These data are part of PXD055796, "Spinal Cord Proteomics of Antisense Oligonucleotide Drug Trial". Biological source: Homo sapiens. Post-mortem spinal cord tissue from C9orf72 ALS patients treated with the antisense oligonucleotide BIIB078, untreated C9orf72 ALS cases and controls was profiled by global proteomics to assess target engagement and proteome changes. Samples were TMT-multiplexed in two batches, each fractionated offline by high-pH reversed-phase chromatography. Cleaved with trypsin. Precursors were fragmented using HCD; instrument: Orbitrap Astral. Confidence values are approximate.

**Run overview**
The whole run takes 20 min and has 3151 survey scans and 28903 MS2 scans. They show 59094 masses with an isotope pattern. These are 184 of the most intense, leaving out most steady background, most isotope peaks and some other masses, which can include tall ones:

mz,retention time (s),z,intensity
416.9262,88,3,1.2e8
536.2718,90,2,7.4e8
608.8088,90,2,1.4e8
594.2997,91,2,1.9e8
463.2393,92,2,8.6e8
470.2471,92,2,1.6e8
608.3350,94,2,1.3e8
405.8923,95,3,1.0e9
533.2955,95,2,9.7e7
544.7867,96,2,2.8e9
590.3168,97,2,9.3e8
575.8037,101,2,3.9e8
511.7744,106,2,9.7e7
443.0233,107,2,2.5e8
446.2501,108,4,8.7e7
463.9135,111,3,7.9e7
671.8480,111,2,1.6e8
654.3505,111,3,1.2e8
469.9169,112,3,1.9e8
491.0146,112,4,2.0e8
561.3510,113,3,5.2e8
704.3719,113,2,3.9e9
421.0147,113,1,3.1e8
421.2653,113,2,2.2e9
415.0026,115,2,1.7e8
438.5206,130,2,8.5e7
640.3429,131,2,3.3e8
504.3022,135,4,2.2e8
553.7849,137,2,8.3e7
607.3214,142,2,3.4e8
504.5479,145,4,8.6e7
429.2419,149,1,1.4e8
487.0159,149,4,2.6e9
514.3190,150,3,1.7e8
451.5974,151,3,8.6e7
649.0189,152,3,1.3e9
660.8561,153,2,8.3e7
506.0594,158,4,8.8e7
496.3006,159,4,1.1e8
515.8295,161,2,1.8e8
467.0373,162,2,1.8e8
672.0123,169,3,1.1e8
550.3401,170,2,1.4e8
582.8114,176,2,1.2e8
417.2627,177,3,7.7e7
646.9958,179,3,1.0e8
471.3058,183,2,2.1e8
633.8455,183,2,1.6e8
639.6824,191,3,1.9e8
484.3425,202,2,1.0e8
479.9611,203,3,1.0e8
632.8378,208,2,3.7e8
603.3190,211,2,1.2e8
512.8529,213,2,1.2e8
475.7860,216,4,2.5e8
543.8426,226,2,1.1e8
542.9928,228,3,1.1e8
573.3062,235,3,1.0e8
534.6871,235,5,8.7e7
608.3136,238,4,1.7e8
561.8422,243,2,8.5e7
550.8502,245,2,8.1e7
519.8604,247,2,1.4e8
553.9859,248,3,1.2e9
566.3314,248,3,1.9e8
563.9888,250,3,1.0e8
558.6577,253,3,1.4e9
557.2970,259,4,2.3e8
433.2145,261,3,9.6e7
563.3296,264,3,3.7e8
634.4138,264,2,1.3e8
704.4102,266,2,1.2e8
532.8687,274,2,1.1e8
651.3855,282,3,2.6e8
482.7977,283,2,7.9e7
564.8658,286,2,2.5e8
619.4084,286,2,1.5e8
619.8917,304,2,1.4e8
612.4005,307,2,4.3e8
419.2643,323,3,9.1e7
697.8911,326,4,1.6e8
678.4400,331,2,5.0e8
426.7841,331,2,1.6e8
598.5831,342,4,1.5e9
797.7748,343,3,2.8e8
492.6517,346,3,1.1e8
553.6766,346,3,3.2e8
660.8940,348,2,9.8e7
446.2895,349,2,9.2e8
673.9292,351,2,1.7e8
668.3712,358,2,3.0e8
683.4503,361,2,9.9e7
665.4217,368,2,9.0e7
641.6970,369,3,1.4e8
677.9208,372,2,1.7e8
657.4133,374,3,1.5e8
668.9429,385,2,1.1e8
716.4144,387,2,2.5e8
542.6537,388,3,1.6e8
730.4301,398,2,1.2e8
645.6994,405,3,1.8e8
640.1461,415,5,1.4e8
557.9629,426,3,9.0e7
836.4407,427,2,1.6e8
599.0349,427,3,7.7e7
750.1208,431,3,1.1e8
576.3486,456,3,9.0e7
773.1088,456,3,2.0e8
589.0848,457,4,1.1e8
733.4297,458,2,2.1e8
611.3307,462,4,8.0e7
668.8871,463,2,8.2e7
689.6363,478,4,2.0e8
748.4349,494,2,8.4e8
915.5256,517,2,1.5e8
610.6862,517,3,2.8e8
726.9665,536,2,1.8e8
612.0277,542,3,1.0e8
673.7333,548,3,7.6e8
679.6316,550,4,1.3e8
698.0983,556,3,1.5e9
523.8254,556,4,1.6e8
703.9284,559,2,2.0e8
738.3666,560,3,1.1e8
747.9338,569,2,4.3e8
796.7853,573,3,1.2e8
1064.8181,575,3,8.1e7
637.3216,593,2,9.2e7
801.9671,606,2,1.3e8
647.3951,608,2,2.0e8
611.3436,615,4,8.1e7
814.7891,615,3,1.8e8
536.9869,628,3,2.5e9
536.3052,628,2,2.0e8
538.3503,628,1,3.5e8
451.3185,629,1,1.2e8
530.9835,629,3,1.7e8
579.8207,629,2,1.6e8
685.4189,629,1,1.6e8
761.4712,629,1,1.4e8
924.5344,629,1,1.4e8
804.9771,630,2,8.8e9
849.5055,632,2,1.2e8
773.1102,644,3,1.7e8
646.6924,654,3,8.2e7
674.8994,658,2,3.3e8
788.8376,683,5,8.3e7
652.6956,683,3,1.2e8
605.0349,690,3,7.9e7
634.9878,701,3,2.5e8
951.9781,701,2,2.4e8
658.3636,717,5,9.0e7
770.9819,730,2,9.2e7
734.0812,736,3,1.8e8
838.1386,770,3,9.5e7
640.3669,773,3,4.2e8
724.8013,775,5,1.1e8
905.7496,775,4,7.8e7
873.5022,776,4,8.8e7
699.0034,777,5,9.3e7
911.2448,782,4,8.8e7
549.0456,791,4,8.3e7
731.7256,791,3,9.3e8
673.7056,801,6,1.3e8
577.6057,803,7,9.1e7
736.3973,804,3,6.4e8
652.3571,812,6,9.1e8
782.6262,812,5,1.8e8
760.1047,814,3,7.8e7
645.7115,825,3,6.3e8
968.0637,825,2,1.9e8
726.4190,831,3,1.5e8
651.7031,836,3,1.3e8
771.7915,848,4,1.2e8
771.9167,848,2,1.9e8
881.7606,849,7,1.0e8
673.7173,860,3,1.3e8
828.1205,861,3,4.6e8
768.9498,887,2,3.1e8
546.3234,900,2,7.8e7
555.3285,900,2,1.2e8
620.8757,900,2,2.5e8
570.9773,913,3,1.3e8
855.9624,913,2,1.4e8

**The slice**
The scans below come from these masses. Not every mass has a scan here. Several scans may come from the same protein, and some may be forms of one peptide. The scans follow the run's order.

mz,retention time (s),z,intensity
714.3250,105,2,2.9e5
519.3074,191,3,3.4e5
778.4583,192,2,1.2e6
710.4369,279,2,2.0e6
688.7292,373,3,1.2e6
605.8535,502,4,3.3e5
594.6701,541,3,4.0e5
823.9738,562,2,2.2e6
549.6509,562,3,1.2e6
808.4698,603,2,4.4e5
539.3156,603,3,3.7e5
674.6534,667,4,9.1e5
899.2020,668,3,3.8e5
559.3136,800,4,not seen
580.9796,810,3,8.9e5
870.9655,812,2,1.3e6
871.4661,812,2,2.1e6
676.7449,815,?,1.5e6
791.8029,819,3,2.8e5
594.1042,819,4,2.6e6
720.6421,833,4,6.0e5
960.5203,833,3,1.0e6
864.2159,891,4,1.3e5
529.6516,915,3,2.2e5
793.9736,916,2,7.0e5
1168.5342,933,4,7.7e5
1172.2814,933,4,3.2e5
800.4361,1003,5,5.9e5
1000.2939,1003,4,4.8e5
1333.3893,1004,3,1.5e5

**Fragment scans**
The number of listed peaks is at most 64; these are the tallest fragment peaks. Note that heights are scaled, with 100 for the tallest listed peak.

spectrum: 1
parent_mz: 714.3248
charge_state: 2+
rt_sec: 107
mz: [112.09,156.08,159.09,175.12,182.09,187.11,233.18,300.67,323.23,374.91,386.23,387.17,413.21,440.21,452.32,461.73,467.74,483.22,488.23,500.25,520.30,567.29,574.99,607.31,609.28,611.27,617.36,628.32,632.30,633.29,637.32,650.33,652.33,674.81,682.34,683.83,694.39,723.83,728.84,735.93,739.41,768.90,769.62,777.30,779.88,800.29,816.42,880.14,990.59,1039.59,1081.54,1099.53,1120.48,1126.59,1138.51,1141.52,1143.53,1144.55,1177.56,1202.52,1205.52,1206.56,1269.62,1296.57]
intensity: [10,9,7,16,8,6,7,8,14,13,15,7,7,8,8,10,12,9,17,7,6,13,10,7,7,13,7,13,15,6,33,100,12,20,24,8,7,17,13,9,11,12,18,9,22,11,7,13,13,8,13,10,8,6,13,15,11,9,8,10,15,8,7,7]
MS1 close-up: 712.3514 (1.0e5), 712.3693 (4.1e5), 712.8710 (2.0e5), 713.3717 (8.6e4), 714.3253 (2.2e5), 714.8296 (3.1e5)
Potential peptides: no peptide assigned

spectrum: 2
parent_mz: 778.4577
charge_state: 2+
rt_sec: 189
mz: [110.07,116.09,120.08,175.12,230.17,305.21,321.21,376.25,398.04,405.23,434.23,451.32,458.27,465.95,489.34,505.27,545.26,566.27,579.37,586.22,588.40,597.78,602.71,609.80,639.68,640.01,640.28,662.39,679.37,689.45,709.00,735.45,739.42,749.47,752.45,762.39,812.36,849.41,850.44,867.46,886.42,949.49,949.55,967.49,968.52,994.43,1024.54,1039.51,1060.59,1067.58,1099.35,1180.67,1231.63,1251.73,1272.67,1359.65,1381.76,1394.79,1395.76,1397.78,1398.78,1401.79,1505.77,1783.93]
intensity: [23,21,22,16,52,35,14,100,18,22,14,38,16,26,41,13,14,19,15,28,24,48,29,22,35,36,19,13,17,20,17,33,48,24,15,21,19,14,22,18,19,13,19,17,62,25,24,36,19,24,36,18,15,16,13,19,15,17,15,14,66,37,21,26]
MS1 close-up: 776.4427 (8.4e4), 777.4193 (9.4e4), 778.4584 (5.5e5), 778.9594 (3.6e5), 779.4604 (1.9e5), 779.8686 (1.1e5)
Potential peptides:
- [TMTpro]-ALVTQC[Carbamidomethyl]QK[TMTpro] (secure, 99%)
Protein: NAD(P)H-hydrate epimerase (NAXE, Q8NCW5)
What each peak is: 305.21 [whole tag], 376.25 [b1], 451.32 [y1], 489.34 [b2], 579.37 [y2], 588.40 [b3], 689.45 [b4], 739.42 [y3], 850.44 [y4-NH3], 867.46 [y4], 968.52 [y5], 1067.58 [y6], 1180.67 [y7]

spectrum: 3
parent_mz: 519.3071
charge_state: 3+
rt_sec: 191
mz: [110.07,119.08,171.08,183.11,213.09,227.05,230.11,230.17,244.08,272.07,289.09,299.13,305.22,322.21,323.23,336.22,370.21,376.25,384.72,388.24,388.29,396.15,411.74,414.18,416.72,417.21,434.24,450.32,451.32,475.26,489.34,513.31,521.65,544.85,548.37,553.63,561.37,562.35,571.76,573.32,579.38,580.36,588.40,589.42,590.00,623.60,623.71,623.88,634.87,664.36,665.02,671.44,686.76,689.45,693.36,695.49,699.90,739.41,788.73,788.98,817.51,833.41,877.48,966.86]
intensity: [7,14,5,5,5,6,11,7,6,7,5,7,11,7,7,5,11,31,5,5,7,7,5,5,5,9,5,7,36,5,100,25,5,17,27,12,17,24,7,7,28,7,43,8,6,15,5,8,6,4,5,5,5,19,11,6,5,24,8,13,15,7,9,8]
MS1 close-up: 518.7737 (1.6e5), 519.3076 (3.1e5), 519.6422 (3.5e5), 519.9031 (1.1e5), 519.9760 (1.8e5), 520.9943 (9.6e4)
The same neutral mass as scan 2, at another charge and at about the same time. The peaks in common include scan 2's b1, b2, b3, b4, y1, y2 and y3.
Potential peptides:
- [TMTpro]-ALVTQC[Carbamidomethyl]QK[TMTpro] (secure, 99%)
Protein: NAD(P)H-hydrate epimerase (NAXE, Q8NCW5)
What each peak is: 230.11 [internal-TQ], 289.09 [internal-QC[Carbamidomethyl]], 305.22 [whole tag], 370.21 [y3++], 376.25 [b1], 434.24 [y4++], 451.32 [y1], 489.34 [b2], 513.31 [parent-H2O+++], 561.37 [y2-H2O], 562.35 [y2-NH3], 579.38 [y2], 588.40 [b3], 671.44 [b4-H2O], 689.45 [b4], 739.41 [y3], 817.51 [b5]

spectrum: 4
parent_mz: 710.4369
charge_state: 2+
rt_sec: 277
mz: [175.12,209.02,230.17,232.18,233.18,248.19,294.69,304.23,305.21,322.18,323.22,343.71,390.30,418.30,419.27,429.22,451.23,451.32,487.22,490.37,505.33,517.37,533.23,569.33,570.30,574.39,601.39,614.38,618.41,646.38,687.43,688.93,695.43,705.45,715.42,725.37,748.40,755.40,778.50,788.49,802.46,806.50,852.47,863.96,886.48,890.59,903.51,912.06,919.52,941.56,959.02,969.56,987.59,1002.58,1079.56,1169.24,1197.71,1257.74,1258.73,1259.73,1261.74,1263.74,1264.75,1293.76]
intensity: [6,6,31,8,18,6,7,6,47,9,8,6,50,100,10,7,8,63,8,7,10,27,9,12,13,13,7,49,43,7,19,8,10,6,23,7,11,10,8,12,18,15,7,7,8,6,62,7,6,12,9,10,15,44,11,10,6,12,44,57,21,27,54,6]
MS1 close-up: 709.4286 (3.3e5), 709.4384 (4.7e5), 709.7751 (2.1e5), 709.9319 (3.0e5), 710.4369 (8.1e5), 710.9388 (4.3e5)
Potential peptides:
- [TMTpro]-IVTSTYK[TMTpro] (secure, 99%)
Protein: Cathepsin Z (CTSZ, Q9UBR2)
What each peak is: 305.21 [whole tag], 390.30 [a1], 418.30 [b1], 451.32 [y1], 517.37 [b2], 614.38 [y2], 618.41 [b3], 687.43 [b4-H2O], 705.45 [b4], 715.42 [y3], 778.50 [a5], 788.49 [b5-H2O], 802.46 [y4], 806.50 [b5], 886.48 [y5-NH3], 903.51 [y5], 941.56 [a6], 969.56 [b6], 1002.58 [y6]

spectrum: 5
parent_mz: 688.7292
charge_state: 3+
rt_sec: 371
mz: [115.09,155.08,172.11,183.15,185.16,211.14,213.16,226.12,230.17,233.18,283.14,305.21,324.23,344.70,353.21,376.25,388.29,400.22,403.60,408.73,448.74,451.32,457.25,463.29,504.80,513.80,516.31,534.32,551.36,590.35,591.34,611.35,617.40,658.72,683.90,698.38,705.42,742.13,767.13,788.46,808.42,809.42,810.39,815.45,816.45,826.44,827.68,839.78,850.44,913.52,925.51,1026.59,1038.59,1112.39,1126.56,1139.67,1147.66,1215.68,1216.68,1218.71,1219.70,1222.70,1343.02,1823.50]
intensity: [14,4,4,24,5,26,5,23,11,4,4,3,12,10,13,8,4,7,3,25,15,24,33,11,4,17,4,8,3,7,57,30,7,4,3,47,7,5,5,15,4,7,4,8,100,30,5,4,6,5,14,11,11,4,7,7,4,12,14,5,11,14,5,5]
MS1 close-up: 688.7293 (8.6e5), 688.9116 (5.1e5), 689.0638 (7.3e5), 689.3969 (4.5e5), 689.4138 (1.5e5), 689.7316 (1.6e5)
Potential peptides:
- [TMTpro]-ASAGPQPLLVQSC[Carbamidomethyl]K[TMTpro] (secure, 99%)
Protein: Talin-1 (TLN1, Q9Y490)
What each peak is: 155.08 [internal-GP], 183.15 [internal-PL-CO], 185.16 [internal-LV-CO], 211.14 [internal-PL], 213.16 [internal-LV], 226.12 [internal-PQ], 283.14 [internal-GPQ], 305.21 [whole tag], 324.23 [internal-PLL], 376.25 [b1], 451.32 [y1], 463.29 [b2], 516.31 [b3-H2O], 534.32 [b3], 551.36 [internal-PLLVQ], 591.34 [b4], 611.35 [y2], 698.38 [y3], 788.46 [a6], 809.42 [y4-NH3], 816.45 [b6], 826.44 [y4], 913.52 [b7], 925.51 [y5], 1026.59 [b8], 1038.59 [y6], 1139.67 [b9]

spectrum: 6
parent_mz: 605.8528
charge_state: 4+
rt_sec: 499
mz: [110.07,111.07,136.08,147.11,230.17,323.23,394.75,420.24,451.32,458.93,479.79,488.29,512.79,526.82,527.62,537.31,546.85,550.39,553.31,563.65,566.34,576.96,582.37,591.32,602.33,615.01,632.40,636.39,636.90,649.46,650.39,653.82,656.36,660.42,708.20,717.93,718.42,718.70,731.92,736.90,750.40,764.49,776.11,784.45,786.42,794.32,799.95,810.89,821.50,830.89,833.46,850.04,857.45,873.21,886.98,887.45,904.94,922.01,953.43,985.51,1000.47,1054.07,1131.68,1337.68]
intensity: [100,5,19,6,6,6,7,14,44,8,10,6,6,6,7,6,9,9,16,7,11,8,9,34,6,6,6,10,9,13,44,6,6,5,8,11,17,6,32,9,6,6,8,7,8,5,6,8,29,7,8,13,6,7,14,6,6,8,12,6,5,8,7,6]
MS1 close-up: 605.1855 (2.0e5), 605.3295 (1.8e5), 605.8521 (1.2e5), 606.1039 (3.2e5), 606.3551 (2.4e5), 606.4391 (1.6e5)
Potential peptides:
- [TMTpro]-DVLRPFVPAYHGDVVK[TMTpro] (secure, 99%)
Protein: Inositol-trisphosphate 3-kinase B (ITPKB, P27987)
What each peak is: 110.07 [H immonium], 111.07 [H immonium isotope], 136.08 [Y immonium], 394.75 [b4++], 420.24 [b1], 451.32 [y1], 479.79 [y6++], 550.39 [y2], 566.34 [b7++], 591.32 [b13+++], 632.40 [b3], 649.46 [y3], 650.39 [b9++], 731.92 [b10++], 764.49 [y4], 821.50 [y5], 1131.68 [b7]

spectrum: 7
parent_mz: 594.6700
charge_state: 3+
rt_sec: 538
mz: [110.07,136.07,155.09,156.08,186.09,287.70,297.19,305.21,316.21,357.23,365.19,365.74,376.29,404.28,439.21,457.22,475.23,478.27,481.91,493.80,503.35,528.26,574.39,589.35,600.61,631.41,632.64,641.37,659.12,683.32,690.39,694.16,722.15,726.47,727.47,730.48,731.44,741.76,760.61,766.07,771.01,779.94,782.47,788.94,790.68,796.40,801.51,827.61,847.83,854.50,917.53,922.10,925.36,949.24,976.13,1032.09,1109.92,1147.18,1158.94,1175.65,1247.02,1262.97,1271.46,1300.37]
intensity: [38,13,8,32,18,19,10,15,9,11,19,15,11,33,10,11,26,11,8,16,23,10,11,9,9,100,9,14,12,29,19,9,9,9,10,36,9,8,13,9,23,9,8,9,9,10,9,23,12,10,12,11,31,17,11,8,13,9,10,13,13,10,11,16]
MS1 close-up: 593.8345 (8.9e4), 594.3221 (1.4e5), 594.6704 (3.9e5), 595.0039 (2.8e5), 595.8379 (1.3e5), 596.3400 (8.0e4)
Potential peptides:
- [TMTpro]-VVAGVANALAHRYH (probable, 90%)
Protein: Hemoglobin subunit beta (HBB, P02070, Bos taurus) (or a close relative), a common contaminant
What each peak is: 110.07 [H immonium], 136.07 [Y immonium], 156.08 [y1], 305.21 [whole tag], 376.29 [a1], 404.28 [b1], 503.35 [b2], 574.39 [b3], 631.41 [b4], 730.48 [b5], 801.51 [b6]

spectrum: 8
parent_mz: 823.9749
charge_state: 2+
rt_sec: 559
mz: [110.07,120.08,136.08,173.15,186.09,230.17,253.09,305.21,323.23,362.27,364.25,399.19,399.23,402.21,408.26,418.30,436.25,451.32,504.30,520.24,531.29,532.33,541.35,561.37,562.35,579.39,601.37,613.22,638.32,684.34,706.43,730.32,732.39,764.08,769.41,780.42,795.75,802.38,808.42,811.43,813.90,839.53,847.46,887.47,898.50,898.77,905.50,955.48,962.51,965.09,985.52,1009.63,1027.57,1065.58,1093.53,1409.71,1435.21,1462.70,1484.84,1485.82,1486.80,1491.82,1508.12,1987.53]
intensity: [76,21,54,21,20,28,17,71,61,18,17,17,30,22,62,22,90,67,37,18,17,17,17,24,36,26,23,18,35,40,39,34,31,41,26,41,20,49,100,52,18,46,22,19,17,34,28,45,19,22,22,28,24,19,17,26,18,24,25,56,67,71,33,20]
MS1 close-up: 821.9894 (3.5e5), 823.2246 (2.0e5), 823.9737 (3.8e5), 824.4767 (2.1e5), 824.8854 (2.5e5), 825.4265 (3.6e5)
Potential peptides:
- [TMTpro]-MSDGLFLQK[TMTpro] (secure, 99%)
Protein: Isocitrate dehydrogenase [NAD] subunit alpha, mitochondrial (IDH3A, P50213)
What each peak is: 120.08 [F immonium], 305.21 [whole tag], 408.26 [a1], 436.25 [b1], 451.32 [y1], 561.37 [y2-H2O], 562.35 [y2-NH3], 579.39 [y2], 638.32 [b3], 780.42 [a5], 808.42 [b5], 839.53 [y4], 955.48 [b6], 1009.63 [y6]

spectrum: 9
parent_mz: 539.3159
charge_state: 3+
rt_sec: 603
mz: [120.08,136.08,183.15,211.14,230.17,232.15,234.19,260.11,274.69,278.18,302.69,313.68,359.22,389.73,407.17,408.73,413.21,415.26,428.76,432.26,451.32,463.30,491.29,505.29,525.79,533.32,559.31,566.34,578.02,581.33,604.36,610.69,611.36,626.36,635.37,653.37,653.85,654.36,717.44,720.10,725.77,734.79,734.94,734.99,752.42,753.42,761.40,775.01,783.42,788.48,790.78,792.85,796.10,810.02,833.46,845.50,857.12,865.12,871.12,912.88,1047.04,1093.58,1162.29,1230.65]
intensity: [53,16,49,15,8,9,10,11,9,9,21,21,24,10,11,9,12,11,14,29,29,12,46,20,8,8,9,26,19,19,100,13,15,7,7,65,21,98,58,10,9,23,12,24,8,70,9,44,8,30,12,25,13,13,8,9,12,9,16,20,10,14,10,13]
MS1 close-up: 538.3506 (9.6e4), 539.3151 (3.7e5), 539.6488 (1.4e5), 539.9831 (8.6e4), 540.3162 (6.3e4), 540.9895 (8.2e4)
Potential peptides:
- [TMTpro]-WYVPLSDK[TMTpro] (secure, 99%)
Protein: AP-1 complex subunit sigma-2 (AP1S2, P56377)
What each peak is: 136.08 [Y immonium], 432.26 [y5++], 451.32 [y1], 463.30 [a1], 491.29 [b1], 566.34 [y2], 626.36 [a2], 635.37 [y3-H2O], 653.37 [y3], 654.36 [b2], 753.42 [b3], 845.50 [y5-H2O]

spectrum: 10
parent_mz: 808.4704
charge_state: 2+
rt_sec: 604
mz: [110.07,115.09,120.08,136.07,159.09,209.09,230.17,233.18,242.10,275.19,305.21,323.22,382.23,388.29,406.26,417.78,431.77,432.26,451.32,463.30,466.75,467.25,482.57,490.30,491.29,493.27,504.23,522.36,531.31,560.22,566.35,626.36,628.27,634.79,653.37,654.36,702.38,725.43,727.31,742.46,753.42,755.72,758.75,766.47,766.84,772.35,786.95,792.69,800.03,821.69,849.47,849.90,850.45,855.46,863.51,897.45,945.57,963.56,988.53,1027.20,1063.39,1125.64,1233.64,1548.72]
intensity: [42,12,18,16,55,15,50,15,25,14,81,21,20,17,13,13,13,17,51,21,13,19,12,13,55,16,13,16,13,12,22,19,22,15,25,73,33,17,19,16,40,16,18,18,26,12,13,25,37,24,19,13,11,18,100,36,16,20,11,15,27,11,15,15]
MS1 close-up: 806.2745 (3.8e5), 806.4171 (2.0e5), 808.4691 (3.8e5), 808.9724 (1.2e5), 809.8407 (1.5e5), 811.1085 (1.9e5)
The same neutral mass as scan 9, at another charge and at about the same time. Recurring here: that scan's b1, b2, b3, y1, y2, y3 and y5++.
Potential peptides:
- [TMTpro]-WYVPLSDK[TMTpro] (secure, 99%)
Protein: AP-1 complex subunit sigma-2 (AP1S2, P56377)
What each peak is: 136.07 [Y immonium], 159.09 [W immonium], 305.21 [whole tag], 432.26 [y5++], 451.32 [y1], 463.30 [a1], 491.29 [b1], 566.35 [y2], 626.36 [a2], 653.37 [y3], 654.36 [b2], 725.43 [a3], 753.42 [b3], 766.47 [y4], 863.51 [y5], 945.57 [b5-H2O], 963.56 [b5], 1125.64 [y7]

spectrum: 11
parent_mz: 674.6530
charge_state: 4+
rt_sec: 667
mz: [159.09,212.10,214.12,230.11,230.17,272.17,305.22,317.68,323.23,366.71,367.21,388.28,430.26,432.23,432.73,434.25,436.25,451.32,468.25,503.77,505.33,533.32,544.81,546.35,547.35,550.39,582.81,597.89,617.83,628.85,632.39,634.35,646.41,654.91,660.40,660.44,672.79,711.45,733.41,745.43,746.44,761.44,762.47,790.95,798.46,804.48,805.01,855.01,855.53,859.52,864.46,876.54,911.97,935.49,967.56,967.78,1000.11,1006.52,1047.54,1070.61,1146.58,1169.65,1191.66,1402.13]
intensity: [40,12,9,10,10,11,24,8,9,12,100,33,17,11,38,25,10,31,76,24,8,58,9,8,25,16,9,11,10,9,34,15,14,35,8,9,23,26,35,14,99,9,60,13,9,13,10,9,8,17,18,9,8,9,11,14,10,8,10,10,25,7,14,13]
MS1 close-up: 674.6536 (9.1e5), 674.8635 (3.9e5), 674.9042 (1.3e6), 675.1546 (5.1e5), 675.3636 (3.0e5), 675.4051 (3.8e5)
Potential peptides:
- [TMTpro]-EVVNIQTWINK[TMTpro]PDVK[TMTpro] (secure, 99%)
Protein: TBC1 domain family member 23 (TBC1D23, Q9NUY8)
What each peak is: 159.09 [W immonium], 212.10 [internal-QT-H2O], 214.12 [internal-VN], 230.11 [internal-QT], 434.25 [b1], 451.32 [y1], 505.33 [a2], 533.32 [b2], 547.35 [internal-NK[TMTpro]], 550.39 [y2], 597.89 [y5++], 632.39 [b3], 654.91 [y6++], 660.44 [internal-INK[TMTpro]], 711.45 [y7++], 745.43 [y4-NH3], 746.44 [b4], 762.47 [y4], 804.48 [y8++], 855.01 [y9++], 859.52 [b5], 967.56 [b11++], 1070.61 [b7-H2O]

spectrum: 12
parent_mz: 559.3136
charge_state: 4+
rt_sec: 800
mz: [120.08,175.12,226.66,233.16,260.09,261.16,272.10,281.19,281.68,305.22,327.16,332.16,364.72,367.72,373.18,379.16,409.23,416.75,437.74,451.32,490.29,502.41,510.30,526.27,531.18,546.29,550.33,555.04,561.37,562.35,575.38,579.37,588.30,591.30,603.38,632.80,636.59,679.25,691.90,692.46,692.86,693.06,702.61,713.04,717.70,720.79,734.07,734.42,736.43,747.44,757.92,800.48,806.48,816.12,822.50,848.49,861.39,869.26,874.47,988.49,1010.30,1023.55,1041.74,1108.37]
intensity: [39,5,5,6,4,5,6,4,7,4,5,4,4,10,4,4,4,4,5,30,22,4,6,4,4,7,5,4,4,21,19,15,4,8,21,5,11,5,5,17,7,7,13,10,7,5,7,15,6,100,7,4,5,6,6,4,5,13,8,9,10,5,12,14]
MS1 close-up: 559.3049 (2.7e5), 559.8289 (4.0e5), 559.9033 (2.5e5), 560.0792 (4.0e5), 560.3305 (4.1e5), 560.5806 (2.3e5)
Potential peptides:
- [TMTpro]-ANIMRMSDGLFLQK[TMTpro] via the M+2 peak (uncertain, 60%)
- [TMTpro]-AN[Deamidated]IMRMSDGLFLQK[TMTpro] via the M+1 peak (outside chance, 10%)
Protein: Isocitrate dehydrogenase [NAD] subunit alpha, mitochondrial (IDH3A, P50213), if the peptide is right
What each peak is for the leading candidate: 120.08 [F immonium], 281.68 [y2-NH3++], 451.32 [y1], 490.29 [b2], 546.29 [b7-NH3++], 561.37 [y2-H2O], 562.35 [y2-NH3], 575.38 [a3], 579.37 [y2], 603.38 [b3], 692.46 [y3], 734.42 [b4], 822.50 [y4-NH3]

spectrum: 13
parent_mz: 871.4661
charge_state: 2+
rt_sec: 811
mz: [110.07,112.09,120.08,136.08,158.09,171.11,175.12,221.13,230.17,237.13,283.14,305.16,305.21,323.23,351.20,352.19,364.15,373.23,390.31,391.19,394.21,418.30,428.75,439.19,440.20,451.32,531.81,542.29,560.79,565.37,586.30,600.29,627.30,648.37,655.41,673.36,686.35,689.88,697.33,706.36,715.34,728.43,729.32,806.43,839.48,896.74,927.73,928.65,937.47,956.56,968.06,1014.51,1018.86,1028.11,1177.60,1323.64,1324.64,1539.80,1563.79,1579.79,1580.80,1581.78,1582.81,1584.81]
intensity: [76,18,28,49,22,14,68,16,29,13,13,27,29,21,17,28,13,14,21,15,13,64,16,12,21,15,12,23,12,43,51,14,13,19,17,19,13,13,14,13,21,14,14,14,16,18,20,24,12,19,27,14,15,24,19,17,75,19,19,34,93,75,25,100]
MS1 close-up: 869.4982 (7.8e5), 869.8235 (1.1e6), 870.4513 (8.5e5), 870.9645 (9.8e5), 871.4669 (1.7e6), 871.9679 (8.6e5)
Potential peptides:
- [TMTpro]-LFYQVAEYTFR via the M+1 peak (secure, 99%)
Protein: N-acylglucosamine 2-epimerase (RENBP, P51606)
What each peak is: 112.09 [R-NH3 immonium], 120.08 [F immonium], 136.08 [Y immonium], 158.09 [y1-NH3], 175.12 [y1], 305.16 [y2-NH3], 305.21 [whole tag], 364.15 [internal-AEY], 390.31 [a1], 418.30 [b1], 565.37 [b2], 586.30 [y4], 697.33 [y5-H2O], 715.34 [y5], 728.43 [b3], 1323.64 [y10], 1324.64 [y10 isotope]

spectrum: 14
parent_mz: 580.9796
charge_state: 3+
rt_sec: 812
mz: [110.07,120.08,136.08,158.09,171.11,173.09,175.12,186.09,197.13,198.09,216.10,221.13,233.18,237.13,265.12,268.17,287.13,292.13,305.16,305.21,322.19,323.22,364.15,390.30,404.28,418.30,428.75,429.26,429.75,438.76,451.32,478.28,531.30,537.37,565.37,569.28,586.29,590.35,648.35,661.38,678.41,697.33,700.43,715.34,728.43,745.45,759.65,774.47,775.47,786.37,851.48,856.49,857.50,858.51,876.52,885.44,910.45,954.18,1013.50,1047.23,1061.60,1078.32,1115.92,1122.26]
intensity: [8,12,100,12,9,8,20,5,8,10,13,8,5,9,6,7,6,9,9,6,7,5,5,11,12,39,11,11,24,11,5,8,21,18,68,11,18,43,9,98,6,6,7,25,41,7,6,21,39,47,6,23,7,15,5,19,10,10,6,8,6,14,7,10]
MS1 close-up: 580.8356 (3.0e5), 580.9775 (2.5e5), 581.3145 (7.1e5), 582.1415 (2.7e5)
Potential peptides:
- [TMTpro]-LFYQVAEYTFR (secure, 99%)
Protein: N-acylglucosamine 2-epimerase (RENBP, P51606)
What each peak is: 120.08 [F immonium], 136.08 [Y immonium], 158.09 [y1-NH3], 171.11 [internal-VA], 175.12 [y1], 265.12 [internal-YT], 292.13 [internal-YQ], 305.16 [y2-NH3], 305.21 [whole tag], 322.19 [y2], 364.15 [internal-AEY], 390.30 [a1], 418.30 [b1], 537.37 [a2], 565.37 [b2], 569.28 [y4-NH3], 586.29 [y4], 697.33 [y5-H2O], 700.43 [a3], 715.34 [y5], 728.43 [b3], 786.37 [y6], 856.49 [b4], 885.44 [y7], 1013.50 [y8]

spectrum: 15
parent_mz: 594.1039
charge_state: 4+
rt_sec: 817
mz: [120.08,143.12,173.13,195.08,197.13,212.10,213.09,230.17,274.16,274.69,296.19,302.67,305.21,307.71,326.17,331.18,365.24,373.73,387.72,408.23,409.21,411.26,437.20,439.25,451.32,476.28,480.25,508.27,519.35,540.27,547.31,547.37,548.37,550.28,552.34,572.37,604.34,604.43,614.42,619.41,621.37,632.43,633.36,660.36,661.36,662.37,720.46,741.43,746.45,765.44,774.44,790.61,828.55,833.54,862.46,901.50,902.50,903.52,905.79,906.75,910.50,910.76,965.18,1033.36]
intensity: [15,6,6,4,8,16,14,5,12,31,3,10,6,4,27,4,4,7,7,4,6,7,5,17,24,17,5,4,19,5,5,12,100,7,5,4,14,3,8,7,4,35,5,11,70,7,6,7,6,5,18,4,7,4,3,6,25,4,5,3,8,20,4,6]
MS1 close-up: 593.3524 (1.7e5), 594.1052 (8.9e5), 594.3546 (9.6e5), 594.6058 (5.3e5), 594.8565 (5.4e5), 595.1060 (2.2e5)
Potential peptides:
- [TMTpro]-GNAGGIQPDLLISLTAPK[TMTpro] (secure, 99%)
Protein: NAD(P)H-hydrate epimerase (NAXE, Q8NCW5)
What each peak is: 213.09 [internal-PD], 274.69 [y2++], 305.21 [whole tag], 326.17 [internal-PDL], 439.25 [internal-PDLL], 451.32 [y1], 476.28 [b2], 547.31 [b3], 548.37 [y2], 552.34 [internal-PDLLI], 604.34 [b4], 619.41 [y3], 633.36 [a5], 661.36 [b5], 720.46 [y4], 746.45 [a6], 774.44 [b6], 833.54 [y5], 902.50 [b7]

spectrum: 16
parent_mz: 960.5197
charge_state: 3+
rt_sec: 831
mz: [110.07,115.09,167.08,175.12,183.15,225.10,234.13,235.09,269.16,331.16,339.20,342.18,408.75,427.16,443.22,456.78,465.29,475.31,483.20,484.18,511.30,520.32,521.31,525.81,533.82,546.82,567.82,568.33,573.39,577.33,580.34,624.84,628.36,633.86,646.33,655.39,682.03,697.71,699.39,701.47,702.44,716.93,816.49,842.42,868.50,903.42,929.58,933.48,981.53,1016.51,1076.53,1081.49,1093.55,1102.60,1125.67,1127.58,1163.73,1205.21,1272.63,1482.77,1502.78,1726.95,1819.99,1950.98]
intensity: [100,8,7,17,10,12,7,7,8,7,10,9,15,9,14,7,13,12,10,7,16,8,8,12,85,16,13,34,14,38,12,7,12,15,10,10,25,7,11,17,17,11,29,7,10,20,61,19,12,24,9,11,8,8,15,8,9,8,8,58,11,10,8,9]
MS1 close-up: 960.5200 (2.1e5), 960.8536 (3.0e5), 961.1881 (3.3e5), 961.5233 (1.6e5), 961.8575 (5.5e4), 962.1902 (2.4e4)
Potential peptides:
- [TMTpro]-GIVQNLHSMLPIQQLQEWGVER (secure, 99%)
Protein: Sedoheptulokinase (SHPK, Q9UHJ6)
What each peak is: 110.07 [H immonium], 175.12 [y1], 225.10 [internal-HS], 339.20 [internal-PIQ], 342.18 [internal-VQN], 443.22 [y4-NH3], 475.31 [b2], 533.82 [b7++], 568.33 [b8-H2O++], 577.33 [b8++], 580.34 [internal-PIQQL], 633.86 [b9-H2O++], 646.33 [y5], 699.39 [b10++], 702.44 [b4], 816.49 [b5], 868.50 [b13++], 903.42 [y7], 929.58 [b6], 1016.51 [y8], 1272.63 [y10], 1482.77 [y12], 1950.98 [y16]

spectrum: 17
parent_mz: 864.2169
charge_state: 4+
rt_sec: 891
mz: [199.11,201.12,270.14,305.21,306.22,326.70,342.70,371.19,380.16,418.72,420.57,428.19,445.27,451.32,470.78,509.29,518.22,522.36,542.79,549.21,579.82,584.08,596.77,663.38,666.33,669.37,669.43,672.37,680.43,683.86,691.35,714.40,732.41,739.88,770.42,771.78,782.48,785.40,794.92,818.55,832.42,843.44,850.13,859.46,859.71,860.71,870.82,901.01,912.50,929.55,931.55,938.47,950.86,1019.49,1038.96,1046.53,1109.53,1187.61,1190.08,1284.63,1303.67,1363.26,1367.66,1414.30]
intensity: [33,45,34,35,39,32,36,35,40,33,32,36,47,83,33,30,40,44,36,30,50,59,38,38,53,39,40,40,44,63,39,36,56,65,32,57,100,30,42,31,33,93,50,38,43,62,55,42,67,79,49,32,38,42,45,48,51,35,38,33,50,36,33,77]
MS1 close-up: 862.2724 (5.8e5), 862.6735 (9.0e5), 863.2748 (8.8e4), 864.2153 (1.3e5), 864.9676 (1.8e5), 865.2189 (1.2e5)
Potential peptides:
- [TMTpro]-GGHLLFPC[Carbamidomethyl]YQWLEGAGTLVLQEGTAK[TMTpro] (uncertain, 60%)
Protein: Polyunsaturated fatty acid lipoxygenase ALOX15B (ALOX15B, O15296), if the peptide is right
What each peak is: 305.21 [whole tag], 451.32 [y1], 522.36 [y2], 680.43 [y4], 782.48 [b5], 832.42 [b11++], 859.71 [parent-H2O++++], 929.55 [b6]

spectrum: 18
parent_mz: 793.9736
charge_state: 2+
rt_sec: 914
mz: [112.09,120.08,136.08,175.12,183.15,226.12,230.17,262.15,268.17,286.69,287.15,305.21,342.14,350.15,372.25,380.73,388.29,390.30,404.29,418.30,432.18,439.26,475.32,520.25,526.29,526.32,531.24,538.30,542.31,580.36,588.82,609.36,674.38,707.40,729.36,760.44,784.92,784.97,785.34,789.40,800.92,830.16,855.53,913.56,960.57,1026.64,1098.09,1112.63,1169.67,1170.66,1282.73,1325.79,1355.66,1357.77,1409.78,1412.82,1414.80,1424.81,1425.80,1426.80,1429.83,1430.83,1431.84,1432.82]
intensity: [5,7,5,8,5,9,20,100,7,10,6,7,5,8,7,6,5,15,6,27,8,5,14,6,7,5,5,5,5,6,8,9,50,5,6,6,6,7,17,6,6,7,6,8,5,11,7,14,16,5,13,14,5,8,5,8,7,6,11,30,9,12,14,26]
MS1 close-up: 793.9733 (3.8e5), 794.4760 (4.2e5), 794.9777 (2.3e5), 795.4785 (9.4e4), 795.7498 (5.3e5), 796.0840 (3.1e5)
Potential peptides:
- [TMTpro]-LGPLLDILADSR (secure, 99%)
Protein: Mannosyl-oligosaccharide glucosidase (MOGS, Q13724)
What each peak is: 112.09 [R-NH3 immonium], 175.12 [y1], 262.15 [y2], 305.21 [whole tag], 390.30 [a1], 418.30 [b1], 439.26 [internal-PLLD], 475.32 [b2], 674.38 [y6], 784.97 [parent-H2O++], 789.40 [y7], 913.56 [b6], 1026.64 [b7], 1112.63 [y10], 1325.79 [b10], 1412.82 [b11]

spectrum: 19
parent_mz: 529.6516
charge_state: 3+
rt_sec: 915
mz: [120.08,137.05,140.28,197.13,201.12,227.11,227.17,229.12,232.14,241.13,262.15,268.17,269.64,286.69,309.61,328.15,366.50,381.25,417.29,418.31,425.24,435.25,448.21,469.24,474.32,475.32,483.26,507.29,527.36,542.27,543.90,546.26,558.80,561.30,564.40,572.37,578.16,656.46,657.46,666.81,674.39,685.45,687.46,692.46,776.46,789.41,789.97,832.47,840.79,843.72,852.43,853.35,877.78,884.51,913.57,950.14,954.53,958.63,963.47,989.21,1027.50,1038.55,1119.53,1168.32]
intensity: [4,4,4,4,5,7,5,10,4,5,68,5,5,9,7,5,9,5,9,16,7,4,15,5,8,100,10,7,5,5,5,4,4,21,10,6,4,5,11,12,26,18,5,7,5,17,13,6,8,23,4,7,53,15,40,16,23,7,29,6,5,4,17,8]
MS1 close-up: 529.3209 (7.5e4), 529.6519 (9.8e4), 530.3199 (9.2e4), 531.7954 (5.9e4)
Same neutral mass as scan 18, in a different charge state and at about the same time. Recurring here: that scan's b1, b2, b6, y2, y6 and y7.
Potential peptides:
- [TMTpro]-LGPLLDILADSR (secure, 99%)
Protein: Mannosyl-oligosaccharide glucosidase (MOGS, Q13724)
What each peak is: 201.12 [internal-LD-CO], 227.17 [internal-LL], 229.12 [internal-LD], 262.15 [y2], 268.17 [internal-GPL], 381.25 [internal-GPLL], 418.31 [b1], 448.21 [y4], 475.32 [b2], 561.30 [y5], 572.37 [b3], 657.46 [a4], 674.39 [y6], 685.45 [b4], 789.41 [y7], 913.57 [b6]

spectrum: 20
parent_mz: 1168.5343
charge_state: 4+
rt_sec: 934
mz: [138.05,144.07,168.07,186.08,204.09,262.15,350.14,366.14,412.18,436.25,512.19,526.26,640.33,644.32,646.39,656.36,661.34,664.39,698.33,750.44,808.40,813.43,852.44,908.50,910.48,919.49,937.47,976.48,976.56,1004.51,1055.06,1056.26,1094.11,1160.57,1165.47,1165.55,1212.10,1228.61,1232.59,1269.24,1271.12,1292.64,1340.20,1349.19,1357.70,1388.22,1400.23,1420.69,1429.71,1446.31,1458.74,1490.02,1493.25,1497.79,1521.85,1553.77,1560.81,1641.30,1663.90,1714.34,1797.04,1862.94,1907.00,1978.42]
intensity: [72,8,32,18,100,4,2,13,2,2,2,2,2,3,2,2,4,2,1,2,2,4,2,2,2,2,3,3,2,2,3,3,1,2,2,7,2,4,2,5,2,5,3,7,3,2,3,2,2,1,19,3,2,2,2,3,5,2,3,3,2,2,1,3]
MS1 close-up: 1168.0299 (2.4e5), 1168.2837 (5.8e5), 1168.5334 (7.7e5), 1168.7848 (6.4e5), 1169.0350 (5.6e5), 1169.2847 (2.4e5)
Potential peptides:
- [TMTpro]-MLNTSSLLEQLNEQFNWVSR with an N-glycan of about 1956 Da, composition not settled, taking the precursor as the M+2 isotope peak (probable, 90%)
Protein: Clusterin (CLU, P10909)
What each peak is: 138.05 [HexNAc fragment], 144.07 [HexNAc fragment], 168.07 [HexNAc-2H2O], 186.08 [HexNAc-H2O], 204.09 [HexNAc], 262.15 [y2], 366.14 [HexHexNAc], 436.25 [b1], 512.19 [HexHexNAcFuc], 644.32 [y5-NH3], 661.34 [y5], 808.40 [y6], 1292.64 [y10], 1420.69 [y11], 1458.74 [Y1++], 1641.30 [Y3++], 1862.94 [y15]

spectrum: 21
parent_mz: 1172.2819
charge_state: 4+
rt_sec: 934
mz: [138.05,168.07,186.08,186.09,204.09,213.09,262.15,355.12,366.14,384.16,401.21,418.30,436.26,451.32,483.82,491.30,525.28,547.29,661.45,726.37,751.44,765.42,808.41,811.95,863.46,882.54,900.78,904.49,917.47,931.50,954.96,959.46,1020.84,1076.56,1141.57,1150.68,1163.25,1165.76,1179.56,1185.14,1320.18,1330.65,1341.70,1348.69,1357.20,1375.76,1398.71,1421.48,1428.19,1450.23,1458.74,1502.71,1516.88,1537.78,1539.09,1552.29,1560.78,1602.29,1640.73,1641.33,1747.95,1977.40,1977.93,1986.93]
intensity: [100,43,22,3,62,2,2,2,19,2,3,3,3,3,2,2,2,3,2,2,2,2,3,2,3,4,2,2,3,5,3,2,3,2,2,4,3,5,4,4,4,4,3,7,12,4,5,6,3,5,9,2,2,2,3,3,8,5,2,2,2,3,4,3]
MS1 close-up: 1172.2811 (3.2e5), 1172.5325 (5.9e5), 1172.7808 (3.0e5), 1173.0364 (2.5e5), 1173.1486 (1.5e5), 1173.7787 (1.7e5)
Potential peptides:
- [TMTpro]-MLNTSSLLEQLNEQFNWVSR plus an N-glycan near 1972 Da; its composition is open, taking the precursor as the M+1 isotope peak (probable, 90%)
Protein: Clusterin (CLU, P10909)
What each peak is: 138.05 [HexNAc fragment], 168.07 [HexNAc-2H2O], 186.08 [HexNAc-H2O], 204.09 [HexNAc], 262.15 [y2], 366.14 [HexHexNAc], 436.26 [b1], 547.29 [y4], 808.41 [y6], 1179.56 [y9], 1357.20 [Y0++], 1458.74 [Y1++], 1641.33 [Y3++]

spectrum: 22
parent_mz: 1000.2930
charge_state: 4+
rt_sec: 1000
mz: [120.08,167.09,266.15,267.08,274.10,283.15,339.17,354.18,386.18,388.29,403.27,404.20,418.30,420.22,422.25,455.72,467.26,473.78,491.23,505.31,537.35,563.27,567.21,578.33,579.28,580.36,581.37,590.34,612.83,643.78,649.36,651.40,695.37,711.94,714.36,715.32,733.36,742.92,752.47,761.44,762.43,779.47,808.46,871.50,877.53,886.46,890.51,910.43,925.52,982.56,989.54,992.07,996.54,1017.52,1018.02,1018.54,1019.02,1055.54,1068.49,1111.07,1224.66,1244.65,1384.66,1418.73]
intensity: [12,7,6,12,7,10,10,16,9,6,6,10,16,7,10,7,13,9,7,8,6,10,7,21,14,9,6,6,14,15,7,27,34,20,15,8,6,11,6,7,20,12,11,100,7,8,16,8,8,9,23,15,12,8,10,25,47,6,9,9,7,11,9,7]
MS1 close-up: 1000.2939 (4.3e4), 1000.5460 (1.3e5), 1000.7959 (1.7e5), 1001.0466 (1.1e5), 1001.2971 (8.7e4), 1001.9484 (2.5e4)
Potential peptides:
- [TMTpro]-LC[Carbamidomethyl]PPVPGQALLDLVVSPPAPTDPSFAQFQAEK[TMTpro] (probable, 90%)
Protein: Alanine aminotransferase 1 (GPT, P24298)
What each peak is: 120.08 [F immonium], 266.15 [internal-PPA], 354.18 [internal-PGQA], 418.30 [b1], 467.26 [internal-PGQAL], 578.33 [b2], 579.28 [internal-PPAPTD], 580.36 [y2], 651.40 [y3], 761.44 [y4-H2O], 762.43 [y4-NH3], 779.47 [y4], 871.50 [b5], 1018.02 [y16++], 1111.07 [y18++], 1224.66 [b9]

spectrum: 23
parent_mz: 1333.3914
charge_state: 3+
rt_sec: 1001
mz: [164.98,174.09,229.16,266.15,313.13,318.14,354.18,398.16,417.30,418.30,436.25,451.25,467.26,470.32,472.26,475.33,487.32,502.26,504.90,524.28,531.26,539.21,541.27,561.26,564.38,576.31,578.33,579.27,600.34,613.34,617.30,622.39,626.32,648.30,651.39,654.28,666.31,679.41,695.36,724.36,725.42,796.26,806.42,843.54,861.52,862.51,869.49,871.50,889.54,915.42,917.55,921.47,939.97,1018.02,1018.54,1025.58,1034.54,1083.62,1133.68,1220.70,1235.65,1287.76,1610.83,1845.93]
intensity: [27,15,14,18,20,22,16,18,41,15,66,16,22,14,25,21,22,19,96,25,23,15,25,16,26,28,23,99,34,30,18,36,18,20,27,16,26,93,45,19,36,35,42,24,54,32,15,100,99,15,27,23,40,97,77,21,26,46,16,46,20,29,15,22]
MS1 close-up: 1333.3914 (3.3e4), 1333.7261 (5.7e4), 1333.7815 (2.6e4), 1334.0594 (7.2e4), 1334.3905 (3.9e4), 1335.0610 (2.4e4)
The same neutral mass as scan 22, at another charge and at about the same time. Shared peaks include that scan's b1, b2, b5, y3 and y16++.
Potential peptides:
- [TMTpro]-LC[Carbamidomethyl]PPVPGQALLDLVVSPPAPTDPSFAQFQAEK[TMTpro] (uncertain, 60%)
Protein: Alanine aminotransferase 1 (GPT, P24298), if the peptide is right
What each peak is: 418.30 [b1], 578.33 [b2], 651.39 [y3], 871.50 [b5], 1018.02 [y16++], 1025.58 [b7]

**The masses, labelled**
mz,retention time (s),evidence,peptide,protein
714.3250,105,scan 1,no label,-
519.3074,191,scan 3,[TMTpro]-ALVTQC[Carbamidomethyl]QK[TMTpro],NAXE
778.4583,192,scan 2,[TMTpro]-ALVTQC[Carbamidomethyl]QK[TMTpro],NAXE
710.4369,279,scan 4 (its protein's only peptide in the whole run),[TMTpro]-IVTSTYK[TMTpro],CTSZ (rests on one peptide)
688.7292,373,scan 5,[TMTpro]-ASAGPQPLLVQSC[Carbamidomethyl]K[TMTpro],TLN1
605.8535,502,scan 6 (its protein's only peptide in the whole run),[TMTpro]-DVLRPFVPAYHGDVVK[TMTpro],ITPKB (rests on one peptide)
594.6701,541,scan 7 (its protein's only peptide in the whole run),[TMTpro]-VVAGVANALAHRYH,"HBB of Bos taurus (or a close relative), a contaminant (rests on one peptide)"
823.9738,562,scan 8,[TMTpro]-MSDGLFLQK[TMTpro],IDH3A
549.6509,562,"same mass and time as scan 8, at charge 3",[TMTpro]-MSDGLFLQK[TMTpro],IDH3A
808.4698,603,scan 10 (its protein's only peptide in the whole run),[TMTpro]-WYVPLSDK[TMTpro],AP1S2 (rests on one peptide)
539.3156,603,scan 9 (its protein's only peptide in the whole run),[TMTpro]-WYVPLSDK[TMTpro],AP1S2 (rests on one peptide)
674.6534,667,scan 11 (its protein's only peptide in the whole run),[TMTpro]-EVVNIQTWINK[TMTpro]PDVK[TMTpro],TBC1D23 (rests on one peptide)
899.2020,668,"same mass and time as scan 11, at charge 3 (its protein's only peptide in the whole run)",[TMTpro]-EVVNIQTWINK[TMTpro]PDVK[TMTpro],TBC1D23 (rests on one peptide)
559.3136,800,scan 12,[TMTpro]-ANIMRMSDGLFLQK[TMTpro] via the M+2 peak (uncertain),"IDH3A, if the peptide is right"
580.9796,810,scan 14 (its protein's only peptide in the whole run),[TMTpro]-LFYQVAEYTFR,RENBP (rests on one peptide)
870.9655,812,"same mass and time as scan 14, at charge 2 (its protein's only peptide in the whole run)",[TMTpro]-LFYQVAEYTFR,RENBP (rests on one peptide)
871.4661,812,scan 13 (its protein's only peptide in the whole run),[TMTpro]-LFYQVAEYTFR via the M+1 peak,RENBP (rests on one peptide)
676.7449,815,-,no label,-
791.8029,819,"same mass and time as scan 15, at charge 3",[TMTpro]-GNAGGIQPDLLISLTAPK[TMTpro],NAXE
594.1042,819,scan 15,[TMTpro]-GNAGGIQPDLLISLTAPK[TMTpro],NAXE
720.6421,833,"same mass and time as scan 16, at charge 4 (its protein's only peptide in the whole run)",[TMTpro]-GIVQNLHSMLPIQQLQEWGVER,SHPK (rests on one peptide)
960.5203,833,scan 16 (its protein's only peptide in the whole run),[TMTpro]-GIVQNLHSMLPIQQLQEWGVER,SHPK (rests on one peptide)
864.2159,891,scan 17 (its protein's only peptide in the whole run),[TMTpro]-GGHLLFPC[Carbamidomethyl]YQWLEGAGTLVLQEGTAK[TMTpro] (uncertain),"ALOX15B, if the peptide is right (rests on one peptide)"
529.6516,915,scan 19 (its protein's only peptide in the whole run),[TMTpro]-LGPLLDILADSR,MOGS (rests on one peptide)
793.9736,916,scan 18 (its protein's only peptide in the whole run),[TMTpro]-LGPLLDILADSR,MOGS (rests on one peptide)
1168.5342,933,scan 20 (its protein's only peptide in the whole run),"[TMTpro]-MLNTSSLLEQLNEQFNWVSR carrying about 1956 Da of N-glycan of unsettled composition, taking the precursor as the M+2 isotope peak",CLU (rests on one peptide)
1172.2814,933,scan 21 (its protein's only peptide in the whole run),"[TMTpro]-MLNTSSLLEQLNEQFNWVSR plus an N-glycan near 1972 Da; its composition is open, taking the precursor as the M+1 isotope peak",CLU (rests on one peptide)
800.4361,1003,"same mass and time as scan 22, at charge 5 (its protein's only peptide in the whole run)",[TMTpro]-LC[Carbamidomethyl]PPVPGQALLDLVVSPPAPTDPSFAQFQAEK[TMTpro],GPT (rests on one peptide)
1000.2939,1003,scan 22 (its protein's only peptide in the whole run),[TMTpro]-LC[Carbamidomethyl]PPVPGQALLDLVVSPPAPTDPSFAQFQAEK[TMTpro],GPT (rests on one peptide)
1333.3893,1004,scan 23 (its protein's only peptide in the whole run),[TMTpro]-LC[Carbamidomethyl]PPVPGQALLDLVVSPPAPTDPSFAQFQAEK[TMTpro] (uncertain),"GPT, if the peptide is right (rests on one peptide)"

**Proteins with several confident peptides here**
- Scans 2, 3 and 15: 2 peptides of NAD(P)H-hydrate epimerase (NAXE, Q8NCW5). These scans cover residues 153-160 and 228-245 of its 288 residues.